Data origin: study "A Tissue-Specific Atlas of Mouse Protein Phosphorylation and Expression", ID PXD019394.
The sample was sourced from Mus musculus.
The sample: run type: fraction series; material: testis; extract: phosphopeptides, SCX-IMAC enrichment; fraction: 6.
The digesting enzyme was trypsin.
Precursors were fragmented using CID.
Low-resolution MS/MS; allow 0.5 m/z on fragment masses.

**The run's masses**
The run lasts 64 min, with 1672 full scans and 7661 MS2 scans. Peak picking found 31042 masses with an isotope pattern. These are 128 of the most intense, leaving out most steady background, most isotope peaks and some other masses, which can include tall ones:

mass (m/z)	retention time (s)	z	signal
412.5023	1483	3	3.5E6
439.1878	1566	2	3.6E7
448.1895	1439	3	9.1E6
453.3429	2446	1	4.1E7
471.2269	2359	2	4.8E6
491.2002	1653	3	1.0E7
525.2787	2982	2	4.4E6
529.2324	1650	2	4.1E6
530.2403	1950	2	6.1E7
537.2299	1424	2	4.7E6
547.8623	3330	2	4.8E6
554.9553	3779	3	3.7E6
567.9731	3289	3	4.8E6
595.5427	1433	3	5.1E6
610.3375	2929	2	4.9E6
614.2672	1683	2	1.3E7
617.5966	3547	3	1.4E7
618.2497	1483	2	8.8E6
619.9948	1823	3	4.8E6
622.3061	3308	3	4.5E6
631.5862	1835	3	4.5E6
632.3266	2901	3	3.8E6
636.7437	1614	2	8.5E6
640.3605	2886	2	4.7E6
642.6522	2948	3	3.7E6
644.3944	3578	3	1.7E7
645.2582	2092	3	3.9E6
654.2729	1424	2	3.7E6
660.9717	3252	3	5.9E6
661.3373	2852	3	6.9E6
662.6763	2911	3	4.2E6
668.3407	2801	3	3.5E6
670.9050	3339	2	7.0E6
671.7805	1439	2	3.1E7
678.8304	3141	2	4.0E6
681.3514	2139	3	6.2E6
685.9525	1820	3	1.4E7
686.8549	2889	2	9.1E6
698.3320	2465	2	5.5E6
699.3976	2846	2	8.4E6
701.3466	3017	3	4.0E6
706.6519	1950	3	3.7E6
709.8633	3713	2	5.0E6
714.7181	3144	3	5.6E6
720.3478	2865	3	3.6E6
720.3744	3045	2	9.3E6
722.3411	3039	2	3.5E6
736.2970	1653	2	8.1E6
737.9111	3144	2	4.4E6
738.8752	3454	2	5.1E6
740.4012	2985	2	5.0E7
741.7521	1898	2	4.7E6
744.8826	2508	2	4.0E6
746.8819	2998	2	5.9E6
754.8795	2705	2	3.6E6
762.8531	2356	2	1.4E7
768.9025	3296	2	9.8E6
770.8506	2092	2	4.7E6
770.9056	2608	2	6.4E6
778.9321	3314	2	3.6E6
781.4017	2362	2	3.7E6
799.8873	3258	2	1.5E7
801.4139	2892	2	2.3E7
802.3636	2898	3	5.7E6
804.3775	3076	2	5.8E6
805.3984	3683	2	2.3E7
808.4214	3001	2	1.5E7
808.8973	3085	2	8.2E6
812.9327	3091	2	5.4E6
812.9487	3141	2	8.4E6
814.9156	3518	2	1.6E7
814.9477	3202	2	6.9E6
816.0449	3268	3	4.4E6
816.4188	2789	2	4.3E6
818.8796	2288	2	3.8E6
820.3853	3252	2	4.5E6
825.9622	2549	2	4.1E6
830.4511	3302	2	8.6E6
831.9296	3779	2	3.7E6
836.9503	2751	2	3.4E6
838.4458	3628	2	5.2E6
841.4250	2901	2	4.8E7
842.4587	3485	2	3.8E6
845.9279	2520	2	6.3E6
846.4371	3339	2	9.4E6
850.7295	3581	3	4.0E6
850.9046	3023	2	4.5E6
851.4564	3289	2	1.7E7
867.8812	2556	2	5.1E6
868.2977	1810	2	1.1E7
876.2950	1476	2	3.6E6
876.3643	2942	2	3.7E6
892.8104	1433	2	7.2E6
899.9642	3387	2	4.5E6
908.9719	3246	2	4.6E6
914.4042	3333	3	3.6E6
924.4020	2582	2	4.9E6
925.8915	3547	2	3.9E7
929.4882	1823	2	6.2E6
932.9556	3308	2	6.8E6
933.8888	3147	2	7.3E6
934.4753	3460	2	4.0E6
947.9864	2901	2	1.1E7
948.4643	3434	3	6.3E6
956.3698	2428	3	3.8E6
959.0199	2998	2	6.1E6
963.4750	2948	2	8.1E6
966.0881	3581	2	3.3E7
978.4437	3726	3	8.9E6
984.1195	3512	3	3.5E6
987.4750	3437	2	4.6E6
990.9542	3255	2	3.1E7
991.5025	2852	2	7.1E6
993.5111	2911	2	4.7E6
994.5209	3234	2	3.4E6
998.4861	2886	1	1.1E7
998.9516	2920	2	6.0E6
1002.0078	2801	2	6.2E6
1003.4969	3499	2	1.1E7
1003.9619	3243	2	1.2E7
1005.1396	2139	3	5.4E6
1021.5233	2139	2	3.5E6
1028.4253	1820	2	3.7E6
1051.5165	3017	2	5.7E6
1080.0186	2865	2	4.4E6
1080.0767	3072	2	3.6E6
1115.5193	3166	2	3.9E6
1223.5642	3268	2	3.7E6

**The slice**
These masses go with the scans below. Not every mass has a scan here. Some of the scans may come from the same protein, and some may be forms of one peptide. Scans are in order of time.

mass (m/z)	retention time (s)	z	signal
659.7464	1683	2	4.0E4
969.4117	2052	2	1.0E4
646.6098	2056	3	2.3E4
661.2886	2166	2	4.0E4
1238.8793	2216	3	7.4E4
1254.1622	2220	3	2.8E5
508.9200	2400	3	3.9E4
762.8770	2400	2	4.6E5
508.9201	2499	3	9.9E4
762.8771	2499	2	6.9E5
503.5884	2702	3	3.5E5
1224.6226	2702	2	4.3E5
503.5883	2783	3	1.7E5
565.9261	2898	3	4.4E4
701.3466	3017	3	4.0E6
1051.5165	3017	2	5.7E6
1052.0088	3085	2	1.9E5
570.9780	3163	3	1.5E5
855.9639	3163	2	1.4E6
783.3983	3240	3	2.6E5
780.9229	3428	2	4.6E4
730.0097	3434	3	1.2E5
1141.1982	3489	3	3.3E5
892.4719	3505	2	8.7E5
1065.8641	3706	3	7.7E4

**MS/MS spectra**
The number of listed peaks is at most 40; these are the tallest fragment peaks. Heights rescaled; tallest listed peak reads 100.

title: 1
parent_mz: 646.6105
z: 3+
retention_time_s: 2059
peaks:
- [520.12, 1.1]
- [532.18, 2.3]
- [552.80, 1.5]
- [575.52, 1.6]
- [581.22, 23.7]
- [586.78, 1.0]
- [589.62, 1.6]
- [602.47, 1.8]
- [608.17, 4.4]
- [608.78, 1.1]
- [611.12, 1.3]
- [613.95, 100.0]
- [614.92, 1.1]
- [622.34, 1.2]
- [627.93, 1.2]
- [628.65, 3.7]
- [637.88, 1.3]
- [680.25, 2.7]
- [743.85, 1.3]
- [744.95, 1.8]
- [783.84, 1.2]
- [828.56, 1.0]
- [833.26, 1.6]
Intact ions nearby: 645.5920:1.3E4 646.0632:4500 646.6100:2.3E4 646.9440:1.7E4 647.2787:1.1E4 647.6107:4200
Fragment annotation: y10(2+) at 581.22, b7-H3PO4 at 680.25, prec-H3PO4(3+) at 613.95
Putative peptide: NGPRDAS(+79.97)PPGS(+79.97)EPEIVR (confidence 0.90)
Source protein: Predicted gene 15091 (Gm15091, B1AZM2)

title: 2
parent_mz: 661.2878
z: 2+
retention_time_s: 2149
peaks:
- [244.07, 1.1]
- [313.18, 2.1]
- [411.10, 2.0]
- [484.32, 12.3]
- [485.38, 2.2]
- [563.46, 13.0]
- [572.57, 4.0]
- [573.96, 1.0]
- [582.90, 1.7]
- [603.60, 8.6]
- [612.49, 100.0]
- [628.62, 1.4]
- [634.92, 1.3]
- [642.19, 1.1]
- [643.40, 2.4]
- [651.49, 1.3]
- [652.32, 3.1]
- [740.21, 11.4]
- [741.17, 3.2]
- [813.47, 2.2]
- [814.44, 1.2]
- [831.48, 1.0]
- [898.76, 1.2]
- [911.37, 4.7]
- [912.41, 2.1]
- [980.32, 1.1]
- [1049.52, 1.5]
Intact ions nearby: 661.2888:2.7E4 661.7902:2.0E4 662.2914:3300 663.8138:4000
Fragment annotation: y4 at 484.32, y7 at 911.37, b2 at 244.07, b3 at 411.10, y7-H3PO4 at 813.47, b3-H3PO4 at 313.18, b6-H3PO4 at 740.21, b9-H3PO4 at 1049.52, prec-H3PO4(2+) at 612.49, prec-H2O(2+) at 652.32, y4 iso1 at 485.38, b6-H3PO4 iso1 at 741.17, y7 iso1 at 912.41
Putative peptide: SRS(+79.97)PYS(+79.97)PVLR (confidence 0.95)
Source protein: Cyclin-dependent kinase 13 (Cdk13, Q69ZA1)

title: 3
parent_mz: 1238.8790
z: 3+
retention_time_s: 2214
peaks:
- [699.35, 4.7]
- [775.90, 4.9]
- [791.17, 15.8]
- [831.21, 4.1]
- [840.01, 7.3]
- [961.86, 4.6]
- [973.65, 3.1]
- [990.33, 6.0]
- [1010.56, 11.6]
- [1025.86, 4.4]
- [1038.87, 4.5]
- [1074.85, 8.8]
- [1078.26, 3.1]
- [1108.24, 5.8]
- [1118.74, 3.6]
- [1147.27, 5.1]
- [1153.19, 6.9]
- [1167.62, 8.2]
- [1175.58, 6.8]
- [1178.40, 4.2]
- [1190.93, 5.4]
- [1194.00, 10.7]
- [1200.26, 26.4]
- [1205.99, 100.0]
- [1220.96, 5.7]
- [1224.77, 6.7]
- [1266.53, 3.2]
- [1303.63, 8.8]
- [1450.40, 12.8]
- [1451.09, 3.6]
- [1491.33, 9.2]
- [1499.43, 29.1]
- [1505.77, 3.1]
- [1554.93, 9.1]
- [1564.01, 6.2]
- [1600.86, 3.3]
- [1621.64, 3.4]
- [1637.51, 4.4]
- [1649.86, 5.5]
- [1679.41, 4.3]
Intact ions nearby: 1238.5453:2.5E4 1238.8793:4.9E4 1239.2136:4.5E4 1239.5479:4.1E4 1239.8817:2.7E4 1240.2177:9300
Fragment annotation: y15(2+) at 840.01, y19(2+) at 1038.87, y20(2+) at 1074.85, y22(2+) at 1167.62, y23(2+) at 1224.77, y29(2+) at 1499.43, b14 at 1266.53, b27(2+) at 1303.63, y22-H3PO4(2+) at 1118.74, y23-H3PO4(2+) at 1175.58, y15-H3PO4(2+) or y14(2+) at 791.17, y18(2+) or y10-H3PO4 at 1010.56, y29-H3PO4(2+) or y28(2+) at 1450.40, y30-H2O(2+) or b31-H2O(2+) at 1554.93, prec-H3PO4(3+) at 1205.99
Putative peptide: SGIGTGDEPGPQGLNGEAGPEDPSRETPS(+79.97)QENGPTAK selected as M+1 (confidence 0.40); SGIGTGDEPGPQGLNGEAGPEDPSRETPSQENGPT(+79.97)AK selected as M+1 (confidence 0.25); SGIGTGDEPGPQGLNGEAGPEDPSRET(+79.97)PSQENGPTAK selected as M+1 (confidence 0.10); SGIGTGDEPGPQGLNGEAGPEDPSRETPS(+79.97)QEN(+0.98)GPTAK (confidence 0.05)
Source protein: Protein phosphatase 1G (Ppm1g, Q61074), if the peptide is right

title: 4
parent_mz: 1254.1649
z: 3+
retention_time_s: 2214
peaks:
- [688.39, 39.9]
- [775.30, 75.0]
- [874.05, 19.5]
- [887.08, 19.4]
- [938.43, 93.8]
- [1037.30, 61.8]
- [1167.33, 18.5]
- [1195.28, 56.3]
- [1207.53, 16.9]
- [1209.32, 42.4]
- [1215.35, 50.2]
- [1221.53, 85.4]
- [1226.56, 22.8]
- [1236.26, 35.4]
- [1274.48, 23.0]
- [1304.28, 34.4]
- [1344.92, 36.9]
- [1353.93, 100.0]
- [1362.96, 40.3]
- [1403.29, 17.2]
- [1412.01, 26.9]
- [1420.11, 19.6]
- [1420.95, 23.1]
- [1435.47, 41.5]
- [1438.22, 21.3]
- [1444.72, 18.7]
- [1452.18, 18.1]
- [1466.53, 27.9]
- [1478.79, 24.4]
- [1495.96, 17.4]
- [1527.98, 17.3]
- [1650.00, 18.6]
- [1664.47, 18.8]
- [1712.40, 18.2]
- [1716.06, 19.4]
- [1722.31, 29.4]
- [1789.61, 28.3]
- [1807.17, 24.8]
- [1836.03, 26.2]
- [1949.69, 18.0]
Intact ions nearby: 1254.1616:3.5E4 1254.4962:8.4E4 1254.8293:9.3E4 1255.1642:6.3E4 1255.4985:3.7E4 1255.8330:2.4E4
Fragment annotation: y7 at 688.39, y8 at 775.30, y9 at 938.43, y10 at 1037.30, y12 at 1195.28, y22(2+) at 1226.56, b11 at 1438.22, b23(2+) at 1412.01, b28(2+) at 1664.47, y27-H3PO4(2+) at 1495.96, y29-H2O(2+) at 1650.00, b20-H2O(2+) at 1274.48, b24-H3PO4(2+) at 1444.72, b25-H2O(2+) at 1527.98, b23-H3PO4(2+) or b22(2+) at 1362.96, b23-H2O(2+) or b23-NH3(2+) at 1403.29, prec-H3PO4(3+) at 1221.53
Putative peptide: EWKNNPES(+79.97)DEETNTDEET(+79.97)EQSAVYSPSANTAK (confidence 0.25); EWKNNPES(+79.97)DEET(+79.97)NTDEETEQSAVYSPSANTAK (confidence 0.20); EWKNNPES(+79.97)DEETNT(+79.97)DEETEQSAVYSPSANTAK (confidence 0.20); EWKNNPES(+79.97)DEETNTDEETEQS(+79.97)AVYSPSANTAK (confidence 0.10)
Source protein: Serine/threonine-protein kinase 33 (Stk33, Q924X7), if the peptide is right

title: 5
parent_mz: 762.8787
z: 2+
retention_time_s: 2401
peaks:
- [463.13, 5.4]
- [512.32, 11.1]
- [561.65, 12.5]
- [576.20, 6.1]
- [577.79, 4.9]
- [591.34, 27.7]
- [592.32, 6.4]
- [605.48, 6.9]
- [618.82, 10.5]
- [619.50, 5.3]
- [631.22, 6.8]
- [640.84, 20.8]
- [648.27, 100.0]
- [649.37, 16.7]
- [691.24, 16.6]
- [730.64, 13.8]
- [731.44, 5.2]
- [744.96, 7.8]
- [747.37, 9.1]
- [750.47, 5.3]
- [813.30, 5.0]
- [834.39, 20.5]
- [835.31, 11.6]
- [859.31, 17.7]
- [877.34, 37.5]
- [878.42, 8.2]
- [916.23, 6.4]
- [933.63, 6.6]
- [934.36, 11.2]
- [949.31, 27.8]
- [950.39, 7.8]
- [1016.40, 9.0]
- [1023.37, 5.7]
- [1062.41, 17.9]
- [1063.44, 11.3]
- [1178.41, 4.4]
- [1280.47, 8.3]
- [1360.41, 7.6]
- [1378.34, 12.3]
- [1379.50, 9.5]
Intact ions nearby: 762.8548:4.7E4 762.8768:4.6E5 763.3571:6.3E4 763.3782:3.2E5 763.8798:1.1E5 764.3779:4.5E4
Fragment annotation: y5 at 591.34, y6 at 648.27, y7 at 747.37, y8 at 834.39, y9 at 949.31, y10 at 1062.41, y11(2+) at 605.48, y12 at 1280.47, y12(2+) at 640.84, b4 at 463.13, b5 at 576.20, b6 at 691.24, b8 at 877.34, b9 at 934.36, b11 at 1178.41, y6-NH3 at 631.22, b8-H2O at 859.31, b9-H2O at 916.23, b13-H2O at 1360.41, y5 iso1 at 592.32, y6 iso1 at 649.37, y8 iso1 at 835.31, b8 iso1 at 878.42, y9 iso1 at 950.39, y10 iso1 at 1063.44
Putative peptide: LMAM(+15.99)IDSVGPM(+15.99)TVK (confidence 0.98)
Source protein: Testis-expressed protein 101 (Tex101, Q9JMI7)

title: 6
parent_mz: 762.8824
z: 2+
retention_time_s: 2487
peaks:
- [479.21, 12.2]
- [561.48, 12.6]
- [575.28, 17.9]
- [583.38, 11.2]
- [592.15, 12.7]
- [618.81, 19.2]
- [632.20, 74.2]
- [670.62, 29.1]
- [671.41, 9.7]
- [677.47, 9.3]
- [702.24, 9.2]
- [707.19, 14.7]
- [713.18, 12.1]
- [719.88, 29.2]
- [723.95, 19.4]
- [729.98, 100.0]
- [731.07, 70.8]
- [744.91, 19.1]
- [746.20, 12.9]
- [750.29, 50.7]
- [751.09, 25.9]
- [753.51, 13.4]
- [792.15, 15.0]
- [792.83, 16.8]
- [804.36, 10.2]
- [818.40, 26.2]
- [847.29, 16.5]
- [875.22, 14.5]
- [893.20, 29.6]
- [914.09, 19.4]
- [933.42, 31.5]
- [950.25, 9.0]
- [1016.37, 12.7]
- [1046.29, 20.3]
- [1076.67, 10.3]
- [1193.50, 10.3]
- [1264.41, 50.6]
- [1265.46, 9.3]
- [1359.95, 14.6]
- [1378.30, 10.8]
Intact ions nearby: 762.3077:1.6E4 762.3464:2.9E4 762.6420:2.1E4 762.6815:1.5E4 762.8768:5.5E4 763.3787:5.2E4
Fragment annotation: y5 at 575.28, y6 at 632.20, y8 at 818.40, y9 at 933.42, y10 at 1046.29, y11 at 1193.50, y12 at 1264.41, b4 at 479.21, b5 at 592.15, b6 at 707.19, b8 at 893.20, b9 at 950.25, y7-H2O at 713.18, b8-H2O at 875.22, y12 iso1 at 1265.46
Putative peptide: LM(+15.99)AM(+15.99)IDSVGPMTVK (confidence 0.90)
Source protein: Testis-expressed protein 101 (Tex101, Q9JMI7)

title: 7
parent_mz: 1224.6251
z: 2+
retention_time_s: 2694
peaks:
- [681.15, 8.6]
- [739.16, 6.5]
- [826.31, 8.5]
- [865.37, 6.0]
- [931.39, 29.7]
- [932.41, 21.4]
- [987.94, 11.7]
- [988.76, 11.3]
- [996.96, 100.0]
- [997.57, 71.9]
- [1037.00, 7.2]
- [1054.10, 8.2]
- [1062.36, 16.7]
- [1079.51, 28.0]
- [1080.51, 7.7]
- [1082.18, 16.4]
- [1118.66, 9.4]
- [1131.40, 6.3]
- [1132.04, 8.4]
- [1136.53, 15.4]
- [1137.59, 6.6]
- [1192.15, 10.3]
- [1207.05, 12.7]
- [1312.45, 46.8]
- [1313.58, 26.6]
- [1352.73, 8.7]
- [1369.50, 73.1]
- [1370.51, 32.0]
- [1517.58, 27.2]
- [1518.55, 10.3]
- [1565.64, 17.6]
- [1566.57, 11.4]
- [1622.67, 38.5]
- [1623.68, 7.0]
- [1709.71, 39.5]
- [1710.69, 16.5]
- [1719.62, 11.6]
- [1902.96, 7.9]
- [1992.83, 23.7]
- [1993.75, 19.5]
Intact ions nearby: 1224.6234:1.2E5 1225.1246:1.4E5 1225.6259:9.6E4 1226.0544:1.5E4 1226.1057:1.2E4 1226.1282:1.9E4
Fragment annotation: y10 at 931.39, y14 at 1312.45, y15 at 1369.50, y17 at 1565.64, y18 at 1622.67, y19 at 1709.71, y22 at 1992.83, y22(2+) at 996.96, y24(2+) at 1082.18, y25(2+) at 1132.04, b8 at 739.16, b9 at 826.31, b12 at 1079.51, b13 at 1136.53, b17 at 1517.58, b21 at 1902.96, y22-H2O(2+) at 987.94, b10-H2O at 865.37, y10 iso1 at 932.41, b12 iso1 at 1080.51, b13 iso1 at 1137.59, y14 iso1 at 1313.58, y15 iso1 at 1370.51, b17 iso1 at 1518.55, y17 iso1 at 1566.57, y18 iso1 at 1623.68, y19 iso1 at 1710.69, y22 iso1 at 1993.75
Putative peptide: GEVGLP(+15.99)GLSGPVGPP(+15.99)GNP(+15.99)GTNGLTGAK (confidence 0.35)
Source protein: Collagen alpha-2(I) chain (Col1a2, Q01149), if the peptide is right

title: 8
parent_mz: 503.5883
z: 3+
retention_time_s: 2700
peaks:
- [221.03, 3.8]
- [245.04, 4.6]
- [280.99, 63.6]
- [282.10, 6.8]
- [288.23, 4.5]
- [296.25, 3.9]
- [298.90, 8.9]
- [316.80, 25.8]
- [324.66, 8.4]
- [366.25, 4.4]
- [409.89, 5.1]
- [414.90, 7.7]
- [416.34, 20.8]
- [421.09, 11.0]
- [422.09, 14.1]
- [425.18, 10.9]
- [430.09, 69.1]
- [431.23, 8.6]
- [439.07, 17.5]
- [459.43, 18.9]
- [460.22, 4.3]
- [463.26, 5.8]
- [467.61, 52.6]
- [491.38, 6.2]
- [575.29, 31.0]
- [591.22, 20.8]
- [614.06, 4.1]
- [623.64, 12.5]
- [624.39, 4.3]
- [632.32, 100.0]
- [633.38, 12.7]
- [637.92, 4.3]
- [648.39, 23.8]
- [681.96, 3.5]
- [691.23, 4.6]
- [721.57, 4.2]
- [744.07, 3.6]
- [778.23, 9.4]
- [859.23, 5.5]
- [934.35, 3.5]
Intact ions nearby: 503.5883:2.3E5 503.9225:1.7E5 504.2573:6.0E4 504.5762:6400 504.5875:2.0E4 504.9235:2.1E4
Against scan 5, the neutral mass is about 16.00 Da lighter. Shared peaks include scan 5's b4, b6 and b9. Shifted by that mass: that scan's y5 to 575.29, y6 to 632.32.
Fragment annotation: y5 at 575.29, y6 at 632.32, y6(2+) at 316.80, y7(2+) at 366.25, y8(2+) at 409.89, b2 at 245.04, b4 at 463.26, b6 at 691.23, b7 at 778.23, b8(2+) at 439.07, b9 at 934.35, b13(2+) at 681.96, b8-H2O(2+) at 430.09, b9(2+) or y9(2+) at 467.61, y6 iso1 at 633.38
Putative peptide: LMAM(+15.99)IDSVGPMTVK (confidence 0.75); LM(+15.99)AMIDSVGPMTVK (confidence 0.25)
Source protein: Testis-expressed protein 101 (Tex101, Q9JMI7)

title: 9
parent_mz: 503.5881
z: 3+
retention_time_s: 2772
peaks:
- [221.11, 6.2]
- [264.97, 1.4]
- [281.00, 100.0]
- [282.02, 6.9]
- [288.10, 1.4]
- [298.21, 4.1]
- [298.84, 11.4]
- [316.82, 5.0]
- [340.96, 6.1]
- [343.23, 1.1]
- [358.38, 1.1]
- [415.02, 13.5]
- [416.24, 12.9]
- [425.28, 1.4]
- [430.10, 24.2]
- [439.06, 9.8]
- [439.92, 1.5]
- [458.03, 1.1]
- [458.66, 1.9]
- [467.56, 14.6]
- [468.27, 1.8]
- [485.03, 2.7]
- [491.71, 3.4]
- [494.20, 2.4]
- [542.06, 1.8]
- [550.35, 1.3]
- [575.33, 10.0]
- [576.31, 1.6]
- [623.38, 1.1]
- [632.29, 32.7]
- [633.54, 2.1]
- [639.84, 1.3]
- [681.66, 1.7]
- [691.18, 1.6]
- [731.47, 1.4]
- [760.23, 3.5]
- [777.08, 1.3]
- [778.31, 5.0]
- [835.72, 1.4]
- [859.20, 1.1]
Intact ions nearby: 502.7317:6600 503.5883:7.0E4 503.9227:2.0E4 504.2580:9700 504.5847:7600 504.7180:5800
Fragment annotation: y5 at 575.33, y6 at 632.29, y6(2+) at 316.82, b7 at 778.31, b8(2+) at 439.06, b3-H2O at 298.21, b7-H2O at 760.23, b8-H2O(2+) at 430.10, y9(2+) or b9(2+) at 467.56
Putative peptide: LMAM(+15.99)IDSVGPMTVK (confidence 0.50); LM(+15.99)AMIDSVGPMTVK (confidence 0.40)
Source protein: Testis-expressed protein 101 (Tex101, Q9JMI7)

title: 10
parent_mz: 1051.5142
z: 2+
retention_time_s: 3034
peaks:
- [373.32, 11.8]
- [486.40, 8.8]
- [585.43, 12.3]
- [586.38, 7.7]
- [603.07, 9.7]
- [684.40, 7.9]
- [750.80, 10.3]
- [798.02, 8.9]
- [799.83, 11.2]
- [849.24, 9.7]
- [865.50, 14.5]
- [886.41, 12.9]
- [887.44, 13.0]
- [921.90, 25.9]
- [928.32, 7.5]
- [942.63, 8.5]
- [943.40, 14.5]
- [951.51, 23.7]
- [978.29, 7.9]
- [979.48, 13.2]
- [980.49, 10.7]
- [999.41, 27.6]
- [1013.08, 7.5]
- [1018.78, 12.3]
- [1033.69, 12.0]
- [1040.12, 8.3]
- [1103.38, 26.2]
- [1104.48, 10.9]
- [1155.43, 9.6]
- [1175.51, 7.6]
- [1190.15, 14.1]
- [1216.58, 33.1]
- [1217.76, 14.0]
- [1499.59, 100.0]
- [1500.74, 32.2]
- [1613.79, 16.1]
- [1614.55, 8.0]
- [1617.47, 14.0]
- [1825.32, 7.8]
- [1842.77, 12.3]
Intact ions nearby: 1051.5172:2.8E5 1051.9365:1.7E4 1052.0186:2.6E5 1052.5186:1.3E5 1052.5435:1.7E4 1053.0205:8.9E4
Fragment annotation: y3 at 373.32, y4 at 486.40, y5 at 585.43, y8 at 943.40, y9 at 1103.38, y10 at 1216.58, y13 at 1499.59, y13(2+) at 750.80, y14 at 1613.79, y15(2+) at 887.44, y16(2+) at 951.51, b5 at 603.07, b8 at 886.41, b9 at 999.41, b16 at 1842.77, y16-H2O(2+) at 942.63, y9 iso1 at 1104.48, y10 iso1 at 1217.76, y13 iso1 at 1500.74
Putative peptide: AEQC(+57.02)NPGELC(+57.02)QETVLLIK (confidence 0.99)
Source protein: Testis-expressed protein 101 (Tex101, Q9JMI7)

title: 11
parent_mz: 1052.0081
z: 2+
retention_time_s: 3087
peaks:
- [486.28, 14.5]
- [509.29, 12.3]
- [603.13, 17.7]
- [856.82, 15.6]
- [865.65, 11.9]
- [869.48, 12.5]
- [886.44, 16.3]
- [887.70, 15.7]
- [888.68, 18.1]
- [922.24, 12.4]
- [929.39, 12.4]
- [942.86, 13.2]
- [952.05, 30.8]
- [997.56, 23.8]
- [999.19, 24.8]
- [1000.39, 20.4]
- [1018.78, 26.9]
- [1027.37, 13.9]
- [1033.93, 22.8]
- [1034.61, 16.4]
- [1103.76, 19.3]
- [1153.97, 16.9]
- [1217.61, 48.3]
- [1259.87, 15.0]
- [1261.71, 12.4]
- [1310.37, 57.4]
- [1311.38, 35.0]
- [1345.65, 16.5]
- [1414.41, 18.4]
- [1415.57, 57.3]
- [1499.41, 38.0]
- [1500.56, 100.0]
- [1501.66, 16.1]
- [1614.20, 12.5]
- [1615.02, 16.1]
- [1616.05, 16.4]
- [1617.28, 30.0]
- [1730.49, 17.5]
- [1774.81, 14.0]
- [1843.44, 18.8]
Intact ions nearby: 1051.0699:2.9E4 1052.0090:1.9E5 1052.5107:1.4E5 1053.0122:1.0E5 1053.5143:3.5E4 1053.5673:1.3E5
Against scan 10, this peptide measures about 0.99 Da heavier. Recurring here: that scan's b5, b9, y4 and y15(2+).
Fragment annotation: y4 at 486.28, y10 at 1217.61, y13 at 1500.56, y15 at 1774.81, y15(2+) at 887.70, y16(2+) at 952.05, b5 at 603.13, b9 at 999.19, b14 at 1617.28, b15 at 1730.49, b16 at 1843.44, y16-H2O(2+) at 942.86, y13 iso1 at 1501.66
Putative peptide: AEQC(+57.02)NPGELC(+57.02)Q(+0.98)ETVLLIK (confidence 0.55); AEQC(+57.02)N(+0.98)PGELC(+57.02)QETVLLIK (confidence 0.05)
Source protein: Testis-expressed protein 101 (Tex101, Q9JMI7), if the peptide is right

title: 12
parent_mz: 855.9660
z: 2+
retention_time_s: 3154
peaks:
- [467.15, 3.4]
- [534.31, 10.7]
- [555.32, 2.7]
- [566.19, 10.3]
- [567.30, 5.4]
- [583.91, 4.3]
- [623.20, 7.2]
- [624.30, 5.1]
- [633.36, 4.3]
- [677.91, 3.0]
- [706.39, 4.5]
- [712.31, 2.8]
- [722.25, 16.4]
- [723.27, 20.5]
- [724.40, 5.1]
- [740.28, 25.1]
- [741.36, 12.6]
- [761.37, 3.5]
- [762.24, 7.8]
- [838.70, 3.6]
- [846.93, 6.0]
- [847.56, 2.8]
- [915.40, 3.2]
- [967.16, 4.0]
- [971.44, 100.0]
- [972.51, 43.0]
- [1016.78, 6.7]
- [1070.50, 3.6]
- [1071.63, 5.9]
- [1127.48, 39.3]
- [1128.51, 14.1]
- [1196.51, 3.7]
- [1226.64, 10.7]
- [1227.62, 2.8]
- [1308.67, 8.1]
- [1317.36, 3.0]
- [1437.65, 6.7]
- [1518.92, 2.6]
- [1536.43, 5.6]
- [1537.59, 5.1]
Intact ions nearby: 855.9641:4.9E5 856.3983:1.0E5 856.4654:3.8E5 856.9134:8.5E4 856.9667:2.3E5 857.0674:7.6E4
Fragment annotation: y5 at 633.36, y6 at 761.37, y8 at 971.44, y9 at 1070.50, y10 at 1127.48, y11 at 1226.64, y12(2+) at 677.91, y13(2+) at 706.39, b8 at 740.28, b14 at 1437.65, y10-H2O(2+) at 555.32, b5-H2O at 467.15, b6-H2O at 566.19, b7-H2O at 623.20, b8-H2O at 722.25, b8-NH3 at 723.27, a8 at 712.31, prec-H2O(2+) at 846.93, b8-NH3 iso1 at 724.40, b8 iso1 at 741.36, y8 iso1 at 972.51, y10 iso1 at 1128.51, y11 iso1 at 1227.62
Putative peptide: EVAGQVGVPLQDLMVR (confidence 0.99)
Source protein: Aspartyl aminopeptidase (Dnpep, Q9Z2W0)

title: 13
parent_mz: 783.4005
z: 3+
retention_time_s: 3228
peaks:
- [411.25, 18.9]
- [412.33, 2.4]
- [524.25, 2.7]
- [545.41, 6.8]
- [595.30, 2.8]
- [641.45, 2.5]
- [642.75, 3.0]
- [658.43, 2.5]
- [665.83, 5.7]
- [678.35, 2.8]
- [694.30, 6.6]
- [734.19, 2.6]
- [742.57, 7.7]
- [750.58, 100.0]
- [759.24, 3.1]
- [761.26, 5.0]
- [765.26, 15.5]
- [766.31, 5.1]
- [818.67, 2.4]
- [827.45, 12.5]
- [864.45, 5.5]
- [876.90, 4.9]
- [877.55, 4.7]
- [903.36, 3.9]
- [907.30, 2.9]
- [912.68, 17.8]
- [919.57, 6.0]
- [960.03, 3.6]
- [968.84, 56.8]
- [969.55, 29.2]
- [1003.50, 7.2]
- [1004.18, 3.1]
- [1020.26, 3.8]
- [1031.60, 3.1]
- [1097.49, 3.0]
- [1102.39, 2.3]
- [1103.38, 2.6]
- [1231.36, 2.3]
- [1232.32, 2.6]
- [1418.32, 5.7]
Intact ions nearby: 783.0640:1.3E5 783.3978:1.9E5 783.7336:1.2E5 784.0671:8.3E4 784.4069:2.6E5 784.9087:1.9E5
Fragment annotation: y3 at 411.25, y4 at 524.25, y5 at 595.30, y6 at 694.30, y7 at 765.26, y8 at 864.45, b12(2+) at 642.75, b14(2+) at 742.57, b16(2+) at 827.45, b17(2+) at 876.90, b18(2+) at 912.68, b19(2+) at 968.84, b19-H2O(2+) at 960.03, b20-H3PO4(2+) at 1003.50, prec-H3PO4(3+) at 750.58, y3 iso1 at 412.33
Putative peptide: DVEDSLPIKESAQAVAVALS(+79.97)PK selected as M+1 (confidence 0.90)
Source protein: Protein SON (Son, Q9QX47)

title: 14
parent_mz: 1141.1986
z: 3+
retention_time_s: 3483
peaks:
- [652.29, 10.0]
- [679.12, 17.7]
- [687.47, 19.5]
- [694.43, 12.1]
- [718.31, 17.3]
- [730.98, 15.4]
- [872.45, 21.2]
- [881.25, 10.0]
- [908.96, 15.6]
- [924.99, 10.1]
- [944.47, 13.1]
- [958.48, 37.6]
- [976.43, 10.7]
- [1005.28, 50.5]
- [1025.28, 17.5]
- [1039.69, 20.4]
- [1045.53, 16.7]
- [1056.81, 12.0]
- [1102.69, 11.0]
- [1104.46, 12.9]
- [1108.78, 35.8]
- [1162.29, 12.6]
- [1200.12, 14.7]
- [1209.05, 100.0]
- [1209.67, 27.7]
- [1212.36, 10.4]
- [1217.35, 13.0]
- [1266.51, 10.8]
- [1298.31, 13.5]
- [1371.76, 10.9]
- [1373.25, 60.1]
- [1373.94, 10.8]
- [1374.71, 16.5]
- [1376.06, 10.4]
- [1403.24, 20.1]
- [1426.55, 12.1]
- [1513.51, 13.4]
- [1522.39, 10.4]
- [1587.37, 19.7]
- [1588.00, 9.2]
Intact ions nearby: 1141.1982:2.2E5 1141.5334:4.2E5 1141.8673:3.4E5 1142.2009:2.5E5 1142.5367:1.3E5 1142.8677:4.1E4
Fragment annotation: y7 at 730.98, y10 at 958.48, y12 at 1162.29, y14 at 1373.25, y22(2+) at 1102.69, y24(2+) at 1209.05, y25(2+) at 1266.51, y27(2+) at 1371.76, y30(3+) at 1045.53, b8 at 1005.28, b10 at 1217.35, b18(2+) at 1025.28, b6-H3PO4 at 679.12, y16 or b14 at 1587.37, prec-H3PO4(3+) at 1108.78
Putative peptide: WTPKS(+79.97)PLDPDSGLLSC(+57.02)TLPNGFGGLSGPEGER (confidence 0.55); WT(+79.97)PKSPLDPDSGLLSC(+57.02)TLPNGFGGLSGPEGER (confidence 0.35)
Source protein: Sentrin-specific protease 3 (Senp3, Q9EP97)

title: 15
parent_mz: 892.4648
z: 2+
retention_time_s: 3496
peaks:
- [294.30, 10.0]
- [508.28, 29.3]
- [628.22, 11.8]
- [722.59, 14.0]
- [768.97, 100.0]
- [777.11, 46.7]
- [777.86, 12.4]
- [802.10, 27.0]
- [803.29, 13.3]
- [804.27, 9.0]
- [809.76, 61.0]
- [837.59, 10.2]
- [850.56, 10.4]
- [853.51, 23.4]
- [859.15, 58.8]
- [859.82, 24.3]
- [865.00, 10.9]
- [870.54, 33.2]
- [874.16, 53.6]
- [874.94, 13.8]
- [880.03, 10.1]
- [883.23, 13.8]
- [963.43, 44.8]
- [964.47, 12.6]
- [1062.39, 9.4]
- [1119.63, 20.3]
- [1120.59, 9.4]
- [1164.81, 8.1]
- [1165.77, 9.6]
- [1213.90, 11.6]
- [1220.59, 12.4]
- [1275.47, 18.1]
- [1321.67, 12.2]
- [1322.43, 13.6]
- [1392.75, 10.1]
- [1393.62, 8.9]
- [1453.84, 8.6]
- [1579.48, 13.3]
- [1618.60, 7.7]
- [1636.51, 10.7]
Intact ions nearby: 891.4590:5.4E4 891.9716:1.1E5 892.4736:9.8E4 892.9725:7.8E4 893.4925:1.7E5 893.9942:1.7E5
Fragment annotation: y2 at 294.30, y4 at 508.28, y7 at 850.56, y8 at 963.43, y10 at 1119.63, y11 at 1220.59, y12 at 1321.67, y14(2+) at 777.11, b12 at 1275.47, b15-H2O at 1618.60, y8 iso1 at 964.47, y10 iso1 at 1120.59
Putative peptide: ETAC(+57.02)TTGVLQTLTLFK selected as M+1 (confidence 0.70)
Source protein: Aspartyl aminopeptidase (Dnpep, Q9Z2W0), if the peptide is right

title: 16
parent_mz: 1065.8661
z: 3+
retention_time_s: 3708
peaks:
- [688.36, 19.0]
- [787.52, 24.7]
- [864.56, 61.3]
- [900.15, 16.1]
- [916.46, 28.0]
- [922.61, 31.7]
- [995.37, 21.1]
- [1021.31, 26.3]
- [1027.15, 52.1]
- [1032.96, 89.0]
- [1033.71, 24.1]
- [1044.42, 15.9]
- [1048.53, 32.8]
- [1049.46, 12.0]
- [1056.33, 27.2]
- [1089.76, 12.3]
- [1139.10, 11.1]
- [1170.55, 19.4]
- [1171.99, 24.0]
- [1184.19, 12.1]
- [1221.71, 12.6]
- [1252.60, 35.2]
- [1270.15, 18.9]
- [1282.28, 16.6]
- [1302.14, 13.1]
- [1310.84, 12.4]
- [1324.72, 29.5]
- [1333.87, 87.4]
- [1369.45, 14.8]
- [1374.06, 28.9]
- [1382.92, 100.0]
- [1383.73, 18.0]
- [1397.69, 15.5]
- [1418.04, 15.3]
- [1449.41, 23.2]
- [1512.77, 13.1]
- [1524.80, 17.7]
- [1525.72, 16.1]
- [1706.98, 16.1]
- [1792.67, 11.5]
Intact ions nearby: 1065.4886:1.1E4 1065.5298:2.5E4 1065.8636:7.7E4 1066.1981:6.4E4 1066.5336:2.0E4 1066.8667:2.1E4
Fragment annotation: y6 at 688.36, y7 at 787.52, y10 at 1056.33, y11 at 1170.55, y13 at 1397.69, y14 at 1512.77, y16(2+) at 864.56, y22(2+) at 1171.99, y26(2+) at 1382.92, y26(3+) at 922.61, b25(2+) at 1310.84, b29(2+) at 1524.80, y12-NH3 at 1252.60, b14-H3PO4 at 1369.45, b14-H2O at 1449.41, b20-H3PO4(2+) at 1021.31, b22-H2O(2+) at 1139.10, b28-H3PO4(2+) at 1418.04, y26-H3PO4(2+) or y25(2+) at 1333.87, prec-H3PO4(3+) at 1032.96
Putative peptide: ATEEPS(+79.97)GTGSDELIKSDQVNGVLVLSLLDK selected as M+1 (confidence 0.40); ATEEPSGTGS(+79.97)DELIKSDQVNGVLVLSLLDK selected as M+1 (confidence 0.30); ATEEPSGT(+79.97)GSDELIKSDQVNGVLVLSLLDK selected as M+1 (confidence 0.20); ATEEPSGTGSDELIKS(+79.97)DQVNGVLVLSLLDK selected as M+1 (confidence 0.05)
Source protein: Caveolae-associated protein 1 (Cavin1, O54724)

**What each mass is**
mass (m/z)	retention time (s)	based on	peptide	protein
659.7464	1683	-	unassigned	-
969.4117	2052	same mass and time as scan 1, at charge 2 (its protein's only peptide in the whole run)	NGPRDAS(+79.97)PPGS(+79.97)EPEIVR	Predicted gene 15091 (B1AZM2) (rests on one peptide)
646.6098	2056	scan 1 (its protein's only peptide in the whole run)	NGPRDAS(+79.97)PPGS(+79.97)EPEIVR	Predicted gene 15091 (B1AZM2) (rests on one peptide)
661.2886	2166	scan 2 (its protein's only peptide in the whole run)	SRS(+79.97)PYS(+79.97)PVLR	Cdk13 (rests on one peptide)
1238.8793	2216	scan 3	SGIGTGDEPGPQGLNGEAGPEDPSRETPS(+79.97)QENGPTAK selected as M+1 (only a guess)	Ppm1g, if the peptide is right
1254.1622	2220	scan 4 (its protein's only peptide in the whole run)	EWKNNPES(+79.97)DEETNTDEET(+79.97)EQSAVYSPSANTAK (only a guess)	Stk33, if the peptide is right (rests on one peptide)
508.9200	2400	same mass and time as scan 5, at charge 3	LMAM(+15.99)IDSVGPM(+15.99)TVK	Tex101
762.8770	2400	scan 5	LMAM(+15.99)IDSVGPM(+15.99)TVK	Tex101
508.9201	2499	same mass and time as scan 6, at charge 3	LM(+15.99)AM(+15.99)IDSVGPMTVK	Tex101
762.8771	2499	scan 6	LM(+15.99)AM(+15.99)IDSVGPMTVK	Tex101
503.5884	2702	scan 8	LMAM(+15.99)IDSVGPMTVK (site uncertain)	Tex101
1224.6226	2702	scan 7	GEVGLP(+15.99)GLSGPVGPP(+15.99)GNP(+15.99)GTNGLTGAK (only a guess)	Col1a2, if the peptide is right
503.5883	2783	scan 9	LMAM(+15.99)IDSVGPMTVK (site uncertain)	Tex101
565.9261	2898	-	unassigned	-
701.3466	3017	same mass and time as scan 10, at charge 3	AEQC(+57.02)NPGELC(+57.02)QETVLLIK	Tex101
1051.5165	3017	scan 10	AEQC(+57.02)NPGELC(+57.02)QETVLLIK	Tex101
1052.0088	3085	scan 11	AEQC(+57.02)NPGELC(+57.02)Q(+0.98)ETVLLIK (uncertain)	Tex101, if the peptide is right
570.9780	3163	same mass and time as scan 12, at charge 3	EVAGQVGVPLQDLMVR	Dnpep
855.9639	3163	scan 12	EVAGQVGVPLQDLMVR	Dnpep
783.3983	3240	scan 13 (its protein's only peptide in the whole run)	DVEDSLPIKESAQAVAVALS(+79.97)PK selected as M+1	Son (rests on one peptide)
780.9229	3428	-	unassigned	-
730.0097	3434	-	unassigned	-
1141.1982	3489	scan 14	WTPKS(+79.97)PLDPDSGLLSC(+57.02)TLPNGFGGLSGPEGER (site uncertain)	Senp3
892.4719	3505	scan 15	ETAC(+57.02)TTGVLQTLTLFK selected as M+1 (uncertain)	Dnpep, if the peptide is right
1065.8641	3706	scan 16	ATEEPS(+79.97)GTGSDELIKSDQVNGVLVLSLLDK selected as M+1 (site uncertain)	Cavin1

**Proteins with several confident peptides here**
- Scans 5, 6, 8, 9 and 10: 2 peptides of Testis-expressed protein 101 (Tex101, Q9JMI7). These scans cover residues 50-67 and 194-207 of its 250 residues. Scan 11 may belong here too.